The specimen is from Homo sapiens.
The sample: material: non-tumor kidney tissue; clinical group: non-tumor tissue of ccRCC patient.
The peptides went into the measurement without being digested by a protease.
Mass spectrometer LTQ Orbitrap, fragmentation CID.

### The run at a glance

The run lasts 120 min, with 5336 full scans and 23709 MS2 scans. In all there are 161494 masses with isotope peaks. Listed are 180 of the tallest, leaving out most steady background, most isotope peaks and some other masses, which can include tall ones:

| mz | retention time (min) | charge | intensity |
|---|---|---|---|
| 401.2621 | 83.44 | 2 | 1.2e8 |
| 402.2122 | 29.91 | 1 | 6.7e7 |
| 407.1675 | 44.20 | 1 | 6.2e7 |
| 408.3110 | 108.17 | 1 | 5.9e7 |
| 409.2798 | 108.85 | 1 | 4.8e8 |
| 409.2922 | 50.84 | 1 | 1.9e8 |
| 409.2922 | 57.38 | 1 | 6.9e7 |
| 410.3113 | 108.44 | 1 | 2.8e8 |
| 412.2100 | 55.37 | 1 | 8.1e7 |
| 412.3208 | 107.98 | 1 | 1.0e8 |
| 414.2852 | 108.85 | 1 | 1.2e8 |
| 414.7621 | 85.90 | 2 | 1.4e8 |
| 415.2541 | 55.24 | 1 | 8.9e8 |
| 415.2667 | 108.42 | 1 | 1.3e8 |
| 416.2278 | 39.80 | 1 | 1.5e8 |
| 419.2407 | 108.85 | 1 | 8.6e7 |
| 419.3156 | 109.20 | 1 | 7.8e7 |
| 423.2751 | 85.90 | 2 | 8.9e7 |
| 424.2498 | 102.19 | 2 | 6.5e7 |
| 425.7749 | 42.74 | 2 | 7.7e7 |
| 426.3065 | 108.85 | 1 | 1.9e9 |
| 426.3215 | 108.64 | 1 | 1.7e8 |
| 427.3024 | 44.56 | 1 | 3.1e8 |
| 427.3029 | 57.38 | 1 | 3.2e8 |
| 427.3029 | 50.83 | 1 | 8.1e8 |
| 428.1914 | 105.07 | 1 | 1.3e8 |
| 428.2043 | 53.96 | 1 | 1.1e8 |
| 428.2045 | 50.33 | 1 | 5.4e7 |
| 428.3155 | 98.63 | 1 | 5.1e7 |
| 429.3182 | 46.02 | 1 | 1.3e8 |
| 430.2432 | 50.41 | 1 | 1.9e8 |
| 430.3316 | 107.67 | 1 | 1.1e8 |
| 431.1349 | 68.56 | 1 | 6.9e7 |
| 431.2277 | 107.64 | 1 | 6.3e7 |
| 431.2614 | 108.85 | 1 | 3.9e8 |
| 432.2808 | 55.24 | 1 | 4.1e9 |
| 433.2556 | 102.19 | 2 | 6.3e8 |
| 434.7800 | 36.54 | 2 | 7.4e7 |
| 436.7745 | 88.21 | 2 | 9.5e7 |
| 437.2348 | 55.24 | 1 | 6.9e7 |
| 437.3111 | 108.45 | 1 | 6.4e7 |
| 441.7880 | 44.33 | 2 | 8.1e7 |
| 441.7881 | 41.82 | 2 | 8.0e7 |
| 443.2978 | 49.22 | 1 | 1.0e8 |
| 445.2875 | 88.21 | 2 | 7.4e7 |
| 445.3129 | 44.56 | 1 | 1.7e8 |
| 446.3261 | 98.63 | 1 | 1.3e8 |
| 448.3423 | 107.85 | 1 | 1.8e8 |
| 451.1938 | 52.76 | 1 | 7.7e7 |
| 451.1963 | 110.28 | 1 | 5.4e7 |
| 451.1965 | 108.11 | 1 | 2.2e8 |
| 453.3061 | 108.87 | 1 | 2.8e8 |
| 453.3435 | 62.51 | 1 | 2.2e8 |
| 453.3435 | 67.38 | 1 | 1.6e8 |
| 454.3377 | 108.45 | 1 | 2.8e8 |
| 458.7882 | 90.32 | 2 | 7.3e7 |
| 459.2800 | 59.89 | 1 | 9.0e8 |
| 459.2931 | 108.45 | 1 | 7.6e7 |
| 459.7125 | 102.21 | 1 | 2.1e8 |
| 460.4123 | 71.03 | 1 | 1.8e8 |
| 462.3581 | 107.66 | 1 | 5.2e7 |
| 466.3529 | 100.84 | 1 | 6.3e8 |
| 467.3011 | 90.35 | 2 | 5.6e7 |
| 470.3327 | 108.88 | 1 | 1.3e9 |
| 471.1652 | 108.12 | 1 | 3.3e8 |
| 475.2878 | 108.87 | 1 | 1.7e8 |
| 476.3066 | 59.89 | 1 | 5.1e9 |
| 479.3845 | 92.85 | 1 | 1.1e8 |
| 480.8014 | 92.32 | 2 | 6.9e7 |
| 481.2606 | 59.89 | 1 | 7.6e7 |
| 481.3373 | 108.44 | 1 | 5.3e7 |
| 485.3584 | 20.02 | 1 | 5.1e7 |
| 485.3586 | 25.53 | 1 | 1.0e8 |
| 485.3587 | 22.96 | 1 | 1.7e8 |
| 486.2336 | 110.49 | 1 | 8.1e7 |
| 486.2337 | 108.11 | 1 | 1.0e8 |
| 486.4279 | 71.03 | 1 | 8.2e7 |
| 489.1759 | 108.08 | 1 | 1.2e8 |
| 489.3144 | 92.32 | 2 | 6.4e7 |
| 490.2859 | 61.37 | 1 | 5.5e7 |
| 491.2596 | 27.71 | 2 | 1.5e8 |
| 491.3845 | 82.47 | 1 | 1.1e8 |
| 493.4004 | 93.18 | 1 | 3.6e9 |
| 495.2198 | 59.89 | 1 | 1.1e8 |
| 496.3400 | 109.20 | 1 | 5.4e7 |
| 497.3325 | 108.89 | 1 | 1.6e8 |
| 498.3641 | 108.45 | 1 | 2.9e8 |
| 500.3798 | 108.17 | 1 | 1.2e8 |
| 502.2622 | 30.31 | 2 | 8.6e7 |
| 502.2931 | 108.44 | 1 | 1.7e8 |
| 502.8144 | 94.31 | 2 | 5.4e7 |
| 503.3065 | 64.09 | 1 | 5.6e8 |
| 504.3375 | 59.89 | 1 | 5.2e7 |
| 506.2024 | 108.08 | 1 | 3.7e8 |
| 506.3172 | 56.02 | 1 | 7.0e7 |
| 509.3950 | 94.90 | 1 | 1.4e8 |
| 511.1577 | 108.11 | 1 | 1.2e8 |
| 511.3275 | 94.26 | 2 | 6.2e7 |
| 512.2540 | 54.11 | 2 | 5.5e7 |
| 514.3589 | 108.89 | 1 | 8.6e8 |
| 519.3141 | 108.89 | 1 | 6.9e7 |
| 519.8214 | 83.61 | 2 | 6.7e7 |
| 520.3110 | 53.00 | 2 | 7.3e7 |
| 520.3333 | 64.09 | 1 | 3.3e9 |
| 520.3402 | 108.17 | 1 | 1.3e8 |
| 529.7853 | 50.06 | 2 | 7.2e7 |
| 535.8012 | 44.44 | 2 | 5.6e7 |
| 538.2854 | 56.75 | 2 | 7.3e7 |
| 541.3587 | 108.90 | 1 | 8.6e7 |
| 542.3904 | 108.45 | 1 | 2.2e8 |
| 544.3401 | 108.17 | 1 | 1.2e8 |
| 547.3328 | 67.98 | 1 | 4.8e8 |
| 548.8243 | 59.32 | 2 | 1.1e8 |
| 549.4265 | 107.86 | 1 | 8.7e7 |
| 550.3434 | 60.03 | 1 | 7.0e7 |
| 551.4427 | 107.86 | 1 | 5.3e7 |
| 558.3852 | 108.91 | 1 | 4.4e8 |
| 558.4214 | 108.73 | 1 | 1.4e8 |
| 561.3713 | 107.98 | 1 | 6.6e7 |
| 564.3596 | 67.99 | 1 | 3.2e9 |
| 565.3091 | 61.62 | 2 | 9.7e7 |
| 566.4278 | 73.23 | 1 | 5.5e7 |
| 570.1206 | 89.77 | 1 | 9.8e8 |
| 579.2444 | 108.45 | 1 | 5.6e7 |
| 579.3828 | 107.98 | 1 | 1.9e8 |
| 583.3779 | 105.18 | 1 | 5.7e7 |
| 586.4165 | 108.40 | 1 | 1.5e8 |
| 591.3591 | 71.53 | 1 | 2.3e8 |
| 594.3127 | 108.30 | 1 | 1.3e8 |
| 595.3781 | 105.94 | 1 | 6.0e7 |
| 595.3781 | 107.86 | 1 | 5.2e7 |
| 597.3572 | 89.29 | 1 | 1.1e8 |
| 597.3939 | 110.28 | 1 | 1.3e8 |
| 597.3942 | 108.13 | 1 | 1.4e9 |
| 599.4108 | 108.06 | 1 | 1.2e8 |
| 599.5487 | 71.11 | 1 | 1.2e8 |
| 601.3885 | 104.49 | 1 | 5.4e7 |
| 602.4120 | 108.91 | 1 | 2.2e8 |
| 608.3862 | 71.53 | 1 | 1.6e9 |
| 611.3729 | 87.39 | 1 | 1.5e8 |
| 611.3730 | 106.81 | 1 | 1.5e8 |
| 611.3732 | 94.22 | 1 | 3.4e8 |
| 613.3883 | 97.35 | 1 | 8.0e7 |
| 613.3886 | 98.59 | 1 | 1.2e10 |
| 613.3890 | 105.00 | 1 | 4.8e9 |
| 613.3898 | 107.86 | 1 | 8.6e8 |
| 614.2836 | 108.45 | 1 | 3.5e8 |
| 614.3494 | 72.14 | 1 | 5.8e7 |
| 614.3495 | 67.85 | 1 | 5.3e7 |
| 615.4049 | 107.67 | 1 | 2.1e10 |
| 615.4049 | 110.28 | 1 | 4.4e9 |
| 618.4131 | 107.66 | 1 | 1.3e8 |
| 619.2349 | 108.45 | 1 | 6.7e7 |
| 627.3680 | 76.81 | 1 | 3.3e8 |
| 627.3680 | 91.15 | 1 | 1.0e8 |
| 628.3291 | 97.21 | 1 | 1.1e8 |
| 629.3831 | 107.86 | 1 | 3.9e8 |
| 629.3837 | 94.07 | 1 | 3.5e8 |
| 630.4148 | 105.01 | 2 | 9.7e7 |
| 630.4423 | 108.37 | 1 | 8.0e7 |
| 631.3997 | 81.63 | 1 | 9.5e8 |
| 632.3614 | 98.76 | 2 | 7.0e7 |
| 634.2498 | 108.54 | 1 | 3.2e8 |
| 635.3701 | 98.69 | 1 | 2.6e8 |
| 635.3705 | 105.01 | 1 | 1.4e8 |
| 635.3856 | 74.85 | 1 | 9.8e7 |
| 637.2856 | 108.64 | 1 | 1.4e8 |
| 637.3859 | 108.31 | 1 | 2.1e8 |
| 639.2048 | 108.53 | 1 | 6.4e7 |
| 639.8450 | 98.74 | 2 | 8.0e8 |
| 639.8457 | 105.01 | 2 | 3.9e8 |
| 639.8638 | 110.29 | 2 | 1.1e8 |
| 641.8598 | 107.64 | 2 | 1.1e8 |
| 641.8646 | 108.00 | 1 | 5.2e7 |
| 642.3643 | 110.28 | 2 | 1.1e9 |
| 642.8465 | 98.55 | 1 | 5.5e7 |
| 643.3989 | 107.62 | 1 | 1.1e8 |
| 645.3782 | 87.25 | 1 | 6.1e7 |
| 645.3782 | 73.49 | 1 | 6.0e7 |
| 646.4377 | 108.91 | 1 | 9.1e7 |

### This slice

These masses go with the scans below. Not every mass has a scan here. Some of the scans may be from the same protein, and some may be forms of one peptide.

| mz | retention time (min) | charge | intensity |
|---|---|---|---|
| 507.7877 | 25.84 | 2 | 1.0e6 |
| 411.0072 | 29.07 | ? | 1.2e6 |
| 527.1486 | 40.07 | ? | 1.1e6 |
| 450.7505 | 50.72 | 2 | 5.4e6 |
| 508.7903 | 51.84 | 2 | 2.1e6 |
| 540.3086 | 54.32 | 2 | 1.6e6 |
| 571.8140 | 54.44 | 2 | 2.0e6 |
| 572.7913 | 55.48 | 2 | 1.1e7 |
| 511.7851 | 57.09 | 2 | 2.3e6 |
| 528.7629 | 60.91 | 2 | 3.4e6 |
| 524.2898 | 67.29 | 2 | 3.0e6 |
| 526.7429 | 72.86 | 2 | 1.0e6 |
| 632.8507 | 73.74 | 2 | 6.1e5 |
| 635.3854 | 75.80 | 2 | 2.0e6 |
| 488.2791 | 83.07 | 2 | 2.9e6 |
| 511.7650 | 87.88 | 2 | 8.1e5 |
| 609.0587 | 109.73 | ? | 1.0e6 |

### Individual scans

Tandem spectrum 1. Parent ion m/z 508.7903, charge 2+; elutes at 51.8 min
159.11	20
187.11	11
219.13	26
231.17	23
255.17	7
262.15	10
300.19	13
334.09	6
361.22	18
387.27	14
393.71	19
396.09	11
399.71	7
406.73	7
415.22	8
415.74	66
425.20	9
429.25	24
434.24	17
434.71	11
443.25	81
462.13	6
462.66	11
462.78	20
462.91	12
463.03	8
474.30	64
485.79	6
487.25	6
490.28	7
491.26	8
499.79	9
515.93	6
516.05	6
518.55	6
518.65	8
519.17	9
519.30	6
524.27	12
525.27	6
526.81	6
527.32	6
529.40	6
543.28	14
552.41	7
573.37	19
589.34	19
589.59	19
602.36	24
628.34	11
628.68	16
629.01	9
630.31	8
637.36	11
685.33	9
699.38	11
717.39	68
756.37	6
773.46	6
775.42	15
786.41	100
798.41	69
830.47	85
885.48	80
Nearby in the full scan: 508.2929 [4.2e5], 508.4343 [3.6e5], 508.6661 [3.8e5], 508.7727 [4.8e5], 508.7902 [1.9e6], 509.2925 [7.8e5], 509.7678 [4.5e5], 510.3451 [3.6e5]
Labelled peaks: 231.17: y2, 387.27: y3, 474.30: y4, 602.36: y5, 717.39: y6, 830.47: y7, 415.74: y7(2+), 187.11: b2, 300.19: b3, 415.22: b4, 543.28: b5, 630.31: b6, 786.41: b7, 393.71: b7(2+), 885.48: b8, 443.25: b8(2+), 699.38: y6-18, 406.73: y7-18(2+), 525.27: b5-18, 434.24: b8-18(2+), 159.11: a2, 499.79: p-18(2+)
First choice: SVIDQSRVL (good, 95%) or SVLQDSRVL (speculative, 5%)
The fragments do not clearly separate these candidates.
Source protein: Uromodulin (UMOD, P07911)

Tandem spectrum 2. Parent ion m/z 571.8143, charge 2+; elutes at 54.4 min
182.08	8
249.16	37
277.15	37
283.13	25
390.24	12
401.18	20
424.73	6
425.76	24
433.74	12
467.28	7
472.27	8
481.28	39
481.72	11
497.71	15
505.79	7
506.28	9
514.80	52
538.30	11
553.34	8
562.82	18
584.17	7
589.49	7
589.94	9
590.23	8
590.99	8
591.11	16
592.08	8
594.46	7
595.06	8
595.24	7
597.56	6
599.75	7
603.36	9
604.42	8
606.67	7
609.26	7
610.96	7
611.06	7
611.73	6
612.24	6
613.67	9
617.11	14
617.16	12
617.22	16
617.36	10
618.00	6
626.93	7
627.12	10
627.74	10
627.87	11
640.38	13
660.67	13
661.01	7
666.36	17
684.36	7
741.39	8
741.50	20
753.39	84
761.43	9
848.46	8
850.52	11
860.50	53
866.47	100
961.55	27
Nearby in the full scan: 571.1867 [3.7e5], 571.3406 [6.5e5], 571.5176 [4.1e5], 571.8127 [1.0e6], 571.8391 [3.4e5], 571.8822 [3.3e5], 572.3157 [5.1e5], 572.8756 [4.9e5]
Labelled peaks: 182.08: y1, 283.13: y2, 538.30: y4, 666.36: y5, 753.39: y6, 866.47: y7, 433.74: y7(2+), 277.15: b2, 390.24: b3, 761.43: b6, 860.50: b7, 961.55: b8, 481.28: b8(2+), 848.46: y7-18, 424.73: y7-18(2+), 472.27: b8-18(2+), 249.16: a2
First choice: YLISQRVTY (firm, 99%)
Source protein: RNA-binding protein Nova-2 (NOVA2, Q9UNW9)

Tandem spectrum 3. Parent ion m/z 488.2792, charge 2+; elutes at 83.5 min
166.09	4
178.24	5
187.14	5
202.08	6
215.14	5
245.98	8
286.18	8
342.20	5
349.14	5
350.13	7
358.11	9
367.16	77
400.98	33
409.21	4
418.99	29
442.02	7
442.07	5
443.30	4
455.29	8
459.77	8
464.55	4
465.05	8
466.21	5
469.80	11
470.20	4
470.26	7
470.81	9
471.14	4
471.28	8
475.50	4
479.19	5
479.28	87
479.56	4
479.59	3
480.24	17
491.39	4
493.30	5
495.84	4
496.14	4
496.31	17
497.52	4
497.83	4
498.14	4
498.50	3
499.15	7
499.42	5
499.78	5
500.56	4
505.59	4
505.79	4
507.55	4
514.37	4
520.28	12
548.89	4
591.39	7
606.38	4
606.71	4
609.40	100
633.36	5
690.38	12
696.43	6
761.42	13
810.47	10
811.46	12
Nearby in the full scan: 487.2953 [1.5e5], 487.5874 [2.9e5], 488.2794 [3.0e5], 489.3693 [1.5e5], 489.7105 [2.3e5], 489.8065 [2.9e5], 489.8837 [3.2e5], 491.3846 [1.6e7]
Labelled peaks: 166.09: y1, 367.16: y3, 480.24: y4, 690.38: y6, 761.42: y7, 215.14: b2, 286.18: b3, 496.31: b5, 609.40: b6, 696.43: b7, 810.47: b8, 350.13: y3-17, 591.39: b6-18, 187.14: a2, 479.28: p-18(2+), 202.08: internal SN
First choice: TIAPIISNF (firm, 99%)
Source protein: Solute carrier family 12 member 1 (SLC12A1, Q13621) (or a close relative)

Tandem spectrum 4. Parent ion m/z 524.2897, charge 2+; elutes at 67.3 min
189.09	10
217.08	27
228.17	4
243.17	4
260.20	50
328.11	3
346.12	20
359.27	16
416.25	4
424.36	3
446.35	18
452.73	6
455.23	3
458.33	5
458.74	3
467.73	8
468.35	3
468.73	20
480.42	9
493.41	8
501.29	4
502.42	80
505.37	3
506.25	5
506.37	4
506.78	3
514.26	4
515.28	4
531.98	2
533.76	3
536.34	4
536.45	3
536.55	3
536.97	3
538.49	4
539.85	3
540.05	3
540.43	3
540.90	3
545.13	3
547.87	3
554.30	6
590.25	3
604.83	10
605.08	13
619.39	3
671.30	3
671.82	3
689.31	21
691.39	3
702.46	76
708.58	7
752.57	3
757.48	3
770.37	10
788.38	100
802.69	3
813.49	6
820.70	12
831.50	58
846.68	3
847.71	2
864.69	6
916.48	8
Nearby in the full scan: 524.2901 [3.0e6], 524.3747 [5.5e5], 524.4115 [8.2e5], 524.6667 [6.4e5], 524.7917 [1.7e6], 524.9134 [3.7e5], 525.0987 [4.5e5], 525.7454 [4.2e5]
Labelled peaks: 260.20: y2, 359.27: y3, 458.33: y4, 702.46: y6, 831.50: y7, 416.25: y7(2+), 217.08: b2, 346.12: b3, 590.25: b5, 689.31: b6, 788.38: b7, 916.48: b8, 458.74: b8(2+), 243.17: y2-17, 813.49: y7-18, 328.11: b3-18, 671.30: b6-18, 770.37: b7-18, 189.09: a2, 515.28: p-18(2+), 228.17: internal VK
First choice: SEEPFVVKL (firm, 99%)
Source protein: Exonuclease 3'-5' domain-containing protein 2 (EXD2, Q9NVH0)

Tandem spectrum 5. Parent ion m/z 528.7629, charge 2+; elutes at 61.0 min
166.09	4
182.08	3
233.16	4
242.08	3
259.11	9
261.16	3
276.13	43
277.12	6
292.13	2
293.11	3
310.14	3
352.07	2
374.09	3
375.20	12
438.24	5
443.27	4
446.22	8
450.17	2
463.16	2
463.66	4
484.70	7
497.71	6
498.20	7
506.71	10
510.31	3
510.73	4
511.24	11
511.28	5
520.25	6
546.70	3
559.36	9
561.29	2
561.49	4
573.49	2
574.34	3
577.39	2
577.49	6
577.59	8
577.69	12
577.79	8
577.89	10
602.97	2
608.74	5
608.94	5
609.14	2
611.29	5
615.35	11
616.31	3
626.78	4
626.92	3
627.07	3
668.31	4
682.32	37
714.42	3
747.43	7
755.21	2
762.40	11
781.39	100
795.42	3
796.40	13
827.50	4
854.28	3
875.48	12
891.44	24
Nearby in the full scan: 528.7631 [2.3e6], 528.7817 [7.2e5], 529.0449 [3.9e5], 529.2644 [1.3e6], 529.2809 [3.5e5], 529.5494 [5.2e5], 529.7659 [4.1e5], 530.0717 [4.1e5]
Labelled peaks: 166.09: y1, 611.29: y5, 682.32: y6, 781.39: y7, 276.13: b2, 375.20: b3, 574.34: b5, 762.40: b7, 891.44: b8, 446.22: b8(2+), 277.12: y2-18, 259.11: b2-17, 520.25: p-17(2+)
First choice: FQVAKGMEF (firm, 99%)
Source protein: Vascular endothelial growth factor receptor 2 (KDR, P35968)

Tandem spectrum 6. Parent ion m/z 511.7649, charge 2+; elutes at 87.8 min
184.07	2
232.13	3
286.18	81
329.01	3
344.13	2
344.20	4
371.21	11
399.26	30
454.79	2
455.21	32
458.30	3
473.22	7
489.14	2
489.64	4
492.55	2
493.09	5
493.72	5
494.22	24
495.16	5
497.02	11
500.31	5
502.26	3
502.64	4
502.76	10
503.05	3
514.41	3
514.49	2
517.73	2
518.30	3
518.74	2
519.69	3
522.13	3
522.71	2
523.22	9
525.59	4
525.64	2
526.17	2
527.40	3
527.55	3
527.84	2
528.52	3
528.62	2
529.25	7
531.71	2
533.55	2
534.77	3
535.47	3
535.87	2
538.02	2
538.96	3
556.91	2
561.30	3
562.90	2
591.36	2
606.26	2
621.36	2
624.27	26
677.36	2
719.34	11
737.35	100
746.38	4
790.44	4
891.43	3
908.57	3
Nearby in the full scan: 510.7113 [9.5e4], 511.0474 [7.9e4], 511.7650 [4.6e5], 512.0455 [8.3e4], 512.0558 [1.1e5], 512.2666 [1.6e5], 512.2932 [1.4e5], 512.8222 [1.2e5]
Labelled peaks: 286.18: y3, 399.26: y4, 500.31: y5, 746.38: y7, 523.22: b4, 624.27: b5, 737.35: b6, 891.43: b8, 606.26: b5-18, 719.34: b6-18, 502.76: p-18(2+)
First choice: YIMDTLPGL (firm, 99%)
Source protein: Coagulation factor VIII (F8, P00451)

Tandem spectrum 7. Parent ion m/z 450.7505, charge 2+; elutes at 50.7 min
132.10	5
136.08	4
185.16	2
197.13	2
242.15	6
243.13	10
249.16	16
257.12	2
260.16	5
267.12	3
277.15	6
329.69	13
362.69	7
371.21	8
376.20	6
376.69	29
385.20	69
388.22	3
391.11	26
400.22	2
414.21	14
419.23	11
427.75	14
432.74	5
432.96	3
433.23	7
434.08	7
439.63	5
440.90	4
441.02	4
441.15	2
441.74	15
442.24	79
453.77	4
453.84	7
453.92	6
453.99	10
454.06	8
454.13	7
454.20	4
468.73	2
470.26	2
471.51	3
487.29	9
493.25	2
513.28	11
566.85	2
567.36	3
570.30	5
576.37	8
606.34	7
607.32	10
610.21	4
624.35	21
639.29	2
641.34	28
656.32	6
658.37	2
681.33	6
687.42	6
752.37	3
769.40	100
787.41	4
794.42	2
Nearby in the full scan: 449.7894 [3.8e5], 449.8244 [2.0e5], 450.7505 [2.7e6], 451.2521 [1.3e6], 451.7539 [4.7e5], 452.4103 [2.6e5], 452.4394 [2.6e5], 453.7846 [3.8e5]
Labelled peaks: 132.10: y1, 260.16: y2, 388.22: y4, 487.29: y5, 624.35: y6, 277.15: b2, 414.21: b3, 513.28: b4, 570.30: b5, 641.34: b6, 769.40: b7, 385.20: b7(2+), 242.15: y2-18, 243.13: y2-17, 470.26: y5-17, 607.32: y6-17, 752.37: b7-17, 376.20: b7-18(2+), 376.69: b7-17(2+), 249.16: a2, 441.74: p-18(2+), 442.24: p-17(2+), 257.12: internal GAQ, 136.08: imm(Y)
First choice: YIHVGAQL (firm, 99%)
Source protein: Unconventional myosin-Id (MYO1D, O94832)

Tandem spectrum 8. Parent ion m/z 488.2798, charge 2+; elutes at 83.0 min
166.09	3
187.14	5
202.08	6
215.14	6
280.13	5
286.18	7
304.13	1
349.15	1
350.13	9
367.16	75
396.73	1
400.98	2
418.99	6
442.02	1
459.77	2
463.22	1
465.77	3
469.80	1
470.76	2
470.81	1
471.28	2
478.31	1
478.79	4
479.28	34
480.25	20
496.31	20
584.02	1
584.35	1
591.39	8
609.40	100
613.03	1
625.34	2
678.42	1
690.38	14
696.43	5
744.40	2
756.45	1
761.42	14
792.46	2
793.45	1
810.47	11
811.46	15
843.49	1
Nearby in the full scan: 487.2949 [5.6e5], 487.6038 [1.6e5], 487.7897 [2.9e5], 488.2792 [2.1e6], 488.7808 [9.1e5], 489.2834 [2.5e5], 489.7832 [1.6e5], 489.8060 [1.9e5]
Same precursor as scan 3 and at about the same time. Recurring here: scan 3's b6, b7, b8, y1, y3, y4, y6 and y7.
Labelled peaks: 166.09: y1, 280.13: y2, 367.16: y3, 480.25: y4, 690.38: y6, 761.42: y7, 215.14: b2, 286.18: b3, 496.31: b5, 609.40: b6, 696.43: b7, 810.47: b8, 349.15: y3-18, 350.13: y3-17, 463.22: y4-17, 744.40: y7-17, 478.31: b5-18, 591.39: b6-18, 678.42: b7-18, 792.46: b8-18, 793.45: b8-17, 187.14: a2, 479.28: p-18(2+), 202.08: internal SN
First choice: TIAPIISNF (firm, 99%)
Source protein: Solute carrier family 12 member 1 (SLC12A1, Q13621) (or a close relative)

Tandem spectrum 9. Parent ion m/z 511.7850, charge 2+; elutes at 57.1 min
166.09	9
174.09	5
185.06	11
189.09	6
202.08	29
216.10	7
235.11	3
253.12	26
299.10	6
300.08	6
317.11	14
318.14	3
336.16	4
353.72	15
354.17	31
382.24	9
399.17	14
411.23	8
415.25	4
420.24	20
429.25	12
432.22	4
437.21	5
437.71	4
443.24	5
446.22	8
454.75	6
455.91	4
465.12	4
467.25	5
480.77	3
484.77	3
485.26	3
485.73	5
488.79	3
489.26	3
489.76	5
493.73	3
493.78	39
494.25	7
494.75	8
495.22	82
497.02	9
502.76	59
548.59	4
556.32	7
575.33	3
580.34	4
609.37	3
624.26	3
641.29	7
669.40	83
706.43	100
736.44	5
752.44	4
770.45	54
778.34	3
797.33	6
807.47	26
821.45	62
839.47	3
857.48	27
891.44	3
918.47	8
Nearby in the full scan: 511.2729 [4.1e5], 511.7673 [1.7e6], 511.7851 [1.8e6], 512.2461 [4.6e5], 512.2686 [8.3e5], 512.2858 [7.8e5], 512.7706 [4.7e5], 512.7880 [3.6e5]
Labelled peaks: 166.09: y1, 253.12: y2, 354.17: y3, 467.25: y4, 580.34: y5, 736.44: y6, 807.47: y7, 216.10: b2, 443.24: b4, 556.32: b5, 669.40: b6, 770.45: b7, 857.48: b8, 429.25: b8(2+), 235.11: y2-18, 336.16: y3-18, 752.44: b7-18, 839.47: b8-18, 420.24: b8-18(2+)
First choice: SQARLLTSF (firm, 99%)
Source protein: Amino acid transporter heavy chain SLC3A2 (SLC3A2, P08195)
Probably co-isolated: NSDPNLHLL, charge 2, m/z 511.77; its peaks: 202.08: b2, 317.11: b3, 382.24: y3, 609.37: y5, 641.29: b6, 706.43: y6, 821.45: y7

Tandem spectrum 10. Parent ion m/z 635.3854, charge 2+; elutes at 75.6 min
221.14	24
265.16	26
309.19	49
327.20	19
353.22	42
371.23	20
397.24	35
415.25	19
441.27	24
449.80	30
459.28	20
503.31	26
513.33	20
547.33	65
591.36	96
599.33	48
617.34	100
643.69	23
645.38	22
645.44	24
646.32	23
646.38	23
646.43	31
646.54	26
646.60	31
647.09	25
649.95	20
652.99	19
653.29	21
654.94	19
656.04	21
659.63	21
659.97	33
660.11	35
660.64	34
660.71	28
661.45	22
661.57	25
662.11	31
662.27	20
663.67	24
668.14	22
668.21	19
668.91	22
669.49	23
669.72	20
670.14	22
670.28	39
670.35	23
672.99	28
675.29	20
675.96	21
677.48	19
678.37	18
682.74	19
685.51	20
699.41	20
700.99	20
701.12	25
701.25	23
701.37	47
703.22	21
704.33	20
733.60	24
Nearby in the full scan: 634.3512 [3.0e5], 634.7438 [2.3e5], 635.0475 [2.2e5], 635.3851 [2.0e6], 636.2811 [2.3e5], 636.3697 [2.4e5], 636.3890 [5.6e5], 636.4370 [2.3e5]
Labelled peaks: no ion series assigned
First choice: unassigned

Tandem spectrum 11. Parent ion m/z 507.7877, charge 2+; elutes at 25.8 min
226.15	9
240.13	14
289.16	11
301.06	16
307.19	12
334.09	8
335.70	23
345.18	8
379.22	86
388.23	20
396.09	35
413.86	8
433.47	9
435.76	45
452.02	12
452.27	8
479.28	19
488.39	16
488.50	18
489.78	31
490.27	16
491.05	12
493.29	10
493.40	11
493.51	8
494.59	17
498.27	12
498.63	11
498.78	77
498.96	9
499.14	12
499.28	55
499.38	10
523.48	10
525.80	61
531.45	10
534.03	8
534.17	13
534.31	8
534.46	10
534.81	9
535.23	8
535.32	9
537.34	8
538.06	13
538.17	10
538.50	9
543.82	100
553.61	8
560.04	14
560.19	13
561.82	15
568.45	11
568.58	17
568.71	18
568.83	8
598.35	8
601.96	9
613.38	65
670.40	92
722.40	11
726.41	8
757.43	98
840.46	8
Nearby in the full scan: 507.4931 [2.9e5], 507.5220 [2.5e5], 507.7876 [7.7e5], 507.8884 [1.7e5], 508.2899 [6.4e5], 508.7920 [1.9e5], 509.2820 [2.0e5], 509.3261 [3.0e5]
Labelled peaks: 289.16: y2, 388.23: y3, 613.38: y5, 307.19: y5(2+), 670.40: y6, 335.70: y6(2+), 757.43: y7, 379.22: y7(2+), 435.76: y8(2+), 479.28: y9(2+), 345.18: b4, 726.41: b8, 840.46: b9, 240.13: b3-18, 498.78: p-18(2+), 499.28: p-17(2+), 226.15: internal PK
First choice: GSISGPKVNR (firm, 99%)
Source protein: Solute carrier family 12 member 1 (SLC12A1, Q13621)

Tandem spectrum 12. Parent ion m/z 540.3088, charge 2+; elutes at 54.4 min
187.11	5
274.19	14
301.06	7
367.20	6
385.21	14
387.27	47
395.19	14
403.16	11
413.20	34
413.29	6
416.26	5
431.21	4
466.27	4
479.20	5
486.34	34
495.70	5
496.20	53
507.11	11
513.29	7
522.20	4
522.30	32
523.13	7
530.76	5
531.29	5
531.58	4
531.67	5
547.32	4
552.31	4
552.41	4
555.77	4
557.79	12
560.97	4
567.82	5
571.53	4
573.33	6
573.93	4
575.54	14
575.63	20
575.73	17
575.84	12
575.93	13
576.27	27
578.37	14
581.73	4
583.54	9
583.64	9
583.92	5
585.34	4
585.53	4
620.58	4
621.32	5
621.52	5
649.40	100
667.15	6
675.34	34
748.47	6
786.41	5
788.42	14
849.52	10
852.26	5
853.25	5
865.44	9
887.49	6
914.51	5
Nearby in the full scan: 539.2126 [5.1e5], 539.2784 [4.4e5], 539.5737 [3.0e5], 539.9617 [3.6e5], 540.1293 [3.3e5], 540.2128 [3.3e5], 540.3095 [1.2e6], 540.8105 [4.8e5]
Labelled peaks: 274.19: y2, 387.27: y3, 486.34: y4, 649.40: y5, 748.47: y6, 849.52: y7, 431.21: b4, 416.26: y7-18(2+), 413.20: b4-18, 576.27: b5-18, 675.34: b6-18, 788.42: b7-18, 887.49: b8-18
First choice: ETTVYVIVR (firm, 99%)
Source protein: Phosphoinositide 3-kinase adapter protein 1 (PIK3AP1, Q6ZUJ8)

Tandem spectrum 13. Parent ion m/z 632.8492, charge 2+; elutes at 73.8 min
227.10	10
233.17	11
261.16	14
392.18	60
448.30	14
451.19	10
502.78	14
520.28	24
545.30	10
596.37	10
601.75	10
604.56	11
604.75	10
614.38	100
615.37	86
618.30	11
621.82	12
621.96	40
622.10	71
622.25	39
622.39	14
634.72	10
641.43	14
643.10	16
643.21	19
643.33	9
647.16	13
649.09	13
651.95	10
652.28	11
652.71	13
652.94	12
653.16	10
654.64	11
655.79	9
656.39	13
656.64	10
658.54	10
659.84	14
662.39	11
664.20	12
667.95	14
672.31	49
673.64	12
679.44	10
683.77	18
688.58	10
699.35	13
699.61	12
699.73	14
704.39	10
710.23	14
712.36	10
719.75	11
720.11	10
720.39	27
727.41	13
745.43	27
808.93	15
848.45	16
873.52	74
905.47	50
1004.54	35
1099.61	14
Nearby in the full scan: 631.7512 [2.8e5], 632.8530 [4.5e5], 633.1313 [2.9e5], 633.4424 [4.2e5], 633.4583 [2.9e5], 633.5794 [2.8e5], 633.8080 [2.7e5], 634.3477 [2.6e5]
Labelled peaks: 392.18: y3, 520.28: y4, 720.39: y6, 848.45: y8, 905.47: y9, 1004.54: y10, 502.78: y10(2+), 261.16: b2, 545.30: b6, 745.43: b8, 873.52: b9, 1099.61: b11, 727.41: b8-18, 233.17: a2
First choice: FLVGGASLKPEF (firm, 99%)
Source protein: Triosephosphate isomerase (TPI1, P60174)

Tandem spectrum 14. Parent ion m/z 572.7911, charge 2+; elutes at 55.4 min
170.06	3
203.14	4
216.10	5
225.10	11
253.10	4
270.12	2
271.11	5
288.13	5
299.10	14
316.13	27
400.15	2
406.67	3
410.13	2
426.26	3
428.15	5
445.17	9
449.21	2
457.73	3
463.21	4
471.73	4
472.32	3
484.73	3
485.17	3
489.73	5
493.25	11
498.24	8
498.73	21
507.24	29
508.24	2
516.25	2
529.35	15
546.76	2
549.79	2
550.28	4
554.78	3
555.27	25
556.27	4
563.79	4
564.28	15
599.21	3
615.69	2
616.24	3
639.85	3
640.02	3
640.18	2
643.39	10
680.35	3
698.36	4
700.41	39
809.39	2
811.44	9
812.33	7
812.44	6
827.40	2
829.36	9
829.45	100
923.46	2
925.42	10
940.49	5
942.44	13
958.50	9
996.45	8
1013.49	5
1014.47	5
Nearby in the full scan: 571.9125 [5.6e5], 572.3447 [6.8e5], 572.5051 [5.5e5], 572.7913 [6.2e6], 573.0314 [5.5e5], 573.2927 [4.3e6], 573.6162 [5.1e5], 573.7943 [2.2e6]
Labelled peaks: 203.14: y2, 472.32: y4, 529.35: y5, 643.39: y6, 700.41: y7, 829.45: y8, 958.50: y9, 316.13: b2, 445.17: b3, 616.24: b5, 829.36: b7, 942.44: b8, 471.73: b8(2+), 1013.49: b9, 507.24: b9(2+), 811.44: y8-18, 940.49: y9-18, 599.21: b5-17, 812.33: b7-17, 406.67: b7-17(2+), 925.42: b8-17, 463.21: b8-17(2+), 996.45: b9-17, 498.24: b9-18(2+), 498.73: b9-17(2+), 288.13: a2, 563.79: p-18(2+), 564.28: p-17(2+)
First choice: WEEGNGRIAL (firm, 99%)
Source protein: Gap junction alpha-5 protein (GJA5, P36382)

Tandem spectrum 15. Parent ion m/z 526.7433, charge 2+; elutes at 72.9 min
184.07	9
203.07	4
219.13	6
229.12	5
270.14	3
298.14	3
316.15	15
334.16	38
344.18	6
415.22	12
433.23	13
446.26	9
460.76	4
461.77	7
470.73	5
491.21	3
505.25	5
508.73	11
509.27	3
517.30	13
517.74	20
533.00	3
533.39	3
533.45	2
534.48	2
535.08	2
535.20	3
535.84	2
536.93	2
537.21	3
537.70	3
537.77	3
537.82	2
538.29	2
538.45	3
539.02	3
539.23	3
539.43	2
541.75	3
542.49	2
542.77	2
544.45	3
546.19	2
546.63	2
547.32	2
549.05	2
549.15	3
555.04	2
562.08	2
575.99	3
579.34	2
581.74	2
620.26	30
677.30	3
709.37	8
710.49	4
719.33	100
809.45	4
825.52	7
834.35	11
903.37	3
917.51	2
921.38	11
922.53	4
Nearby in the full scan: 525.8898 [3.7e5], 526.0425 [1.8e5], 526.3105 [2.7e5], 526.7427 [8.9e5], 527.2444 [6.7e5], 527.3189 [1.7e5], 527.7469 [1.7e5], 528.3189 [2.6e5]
Labelled peaks: 219.13: y2, 334.16: y3, 433.23: y4, 677.30: y6, 229.12: b2, 491.21: b4, 620.26: b5, 719.33: b6, 834.35: b7, 921.38: b8, 316.15: y3-18, 415.22: y4-18, 903.37: b8-18, 517.74: p-18(2+), 203.07: internal DS
First choice: VEFDEVDSL (firm, 99%)
Source protein: Eukaryotic translation initiation factor 4H (EIF4H, Q15056)

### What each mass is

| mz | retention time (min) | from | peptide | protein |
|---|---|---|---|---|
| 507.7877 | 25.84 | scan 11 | GSISGPKVNR | SLC12A1 |
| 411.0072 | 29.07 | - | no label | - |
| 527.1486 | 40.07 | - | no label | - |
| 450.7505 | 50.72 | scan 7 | YIHVGAQL | MYO1D |
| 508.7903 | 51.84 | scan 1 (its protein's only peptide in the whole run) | SVIDQSRVL | UMOD (rests on one peptide) |
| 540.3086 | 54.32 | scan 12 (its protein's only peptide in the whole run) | ETTVYVIVR | PIK3AP1 (rests on one peptide) |
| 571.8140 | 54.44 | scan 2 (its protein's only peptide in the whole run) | YLISQRVTY | NOVA2 (rests on one peptide) |
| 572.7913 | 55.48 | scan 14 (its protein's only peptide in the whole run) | WEEGNGRIAL | GJA5 (rests on one peptide) |
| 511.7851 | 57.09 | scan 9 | SQARLLTSF | SLC3A2 |
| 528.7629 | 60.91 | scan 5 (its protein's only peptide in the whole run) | FQVAKGMEF | KDR (rests on one peptide) |
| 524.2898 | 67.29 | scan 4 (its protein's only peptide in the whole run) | SEEPFVVKL | EXD2 (rests on one peptide) |
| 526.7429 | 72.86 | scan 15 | VEFDEVDSL | EIF4H |
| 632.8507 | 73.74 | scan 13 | FLVGGASLKPEF | TPI1 |
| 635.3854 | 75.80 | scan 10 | no label | - |
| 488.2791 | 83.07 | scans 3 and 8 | TIAPIISNF | SLC12A1 (or a close relative) |
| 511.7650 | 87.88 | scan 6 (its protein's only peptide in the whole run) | YIMDTLPGL | F8 (rests on one peptide) |
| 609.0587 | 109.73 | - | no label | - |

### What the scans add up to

- Scans 3, 8 and 11: 2 peptides of Solute carrier family 12 member 1 (SLC12A1, Q13621). These scans cover residues 119-128 and 566-574 of its 1099 residues. 1 of the peptides could also come from a close relative.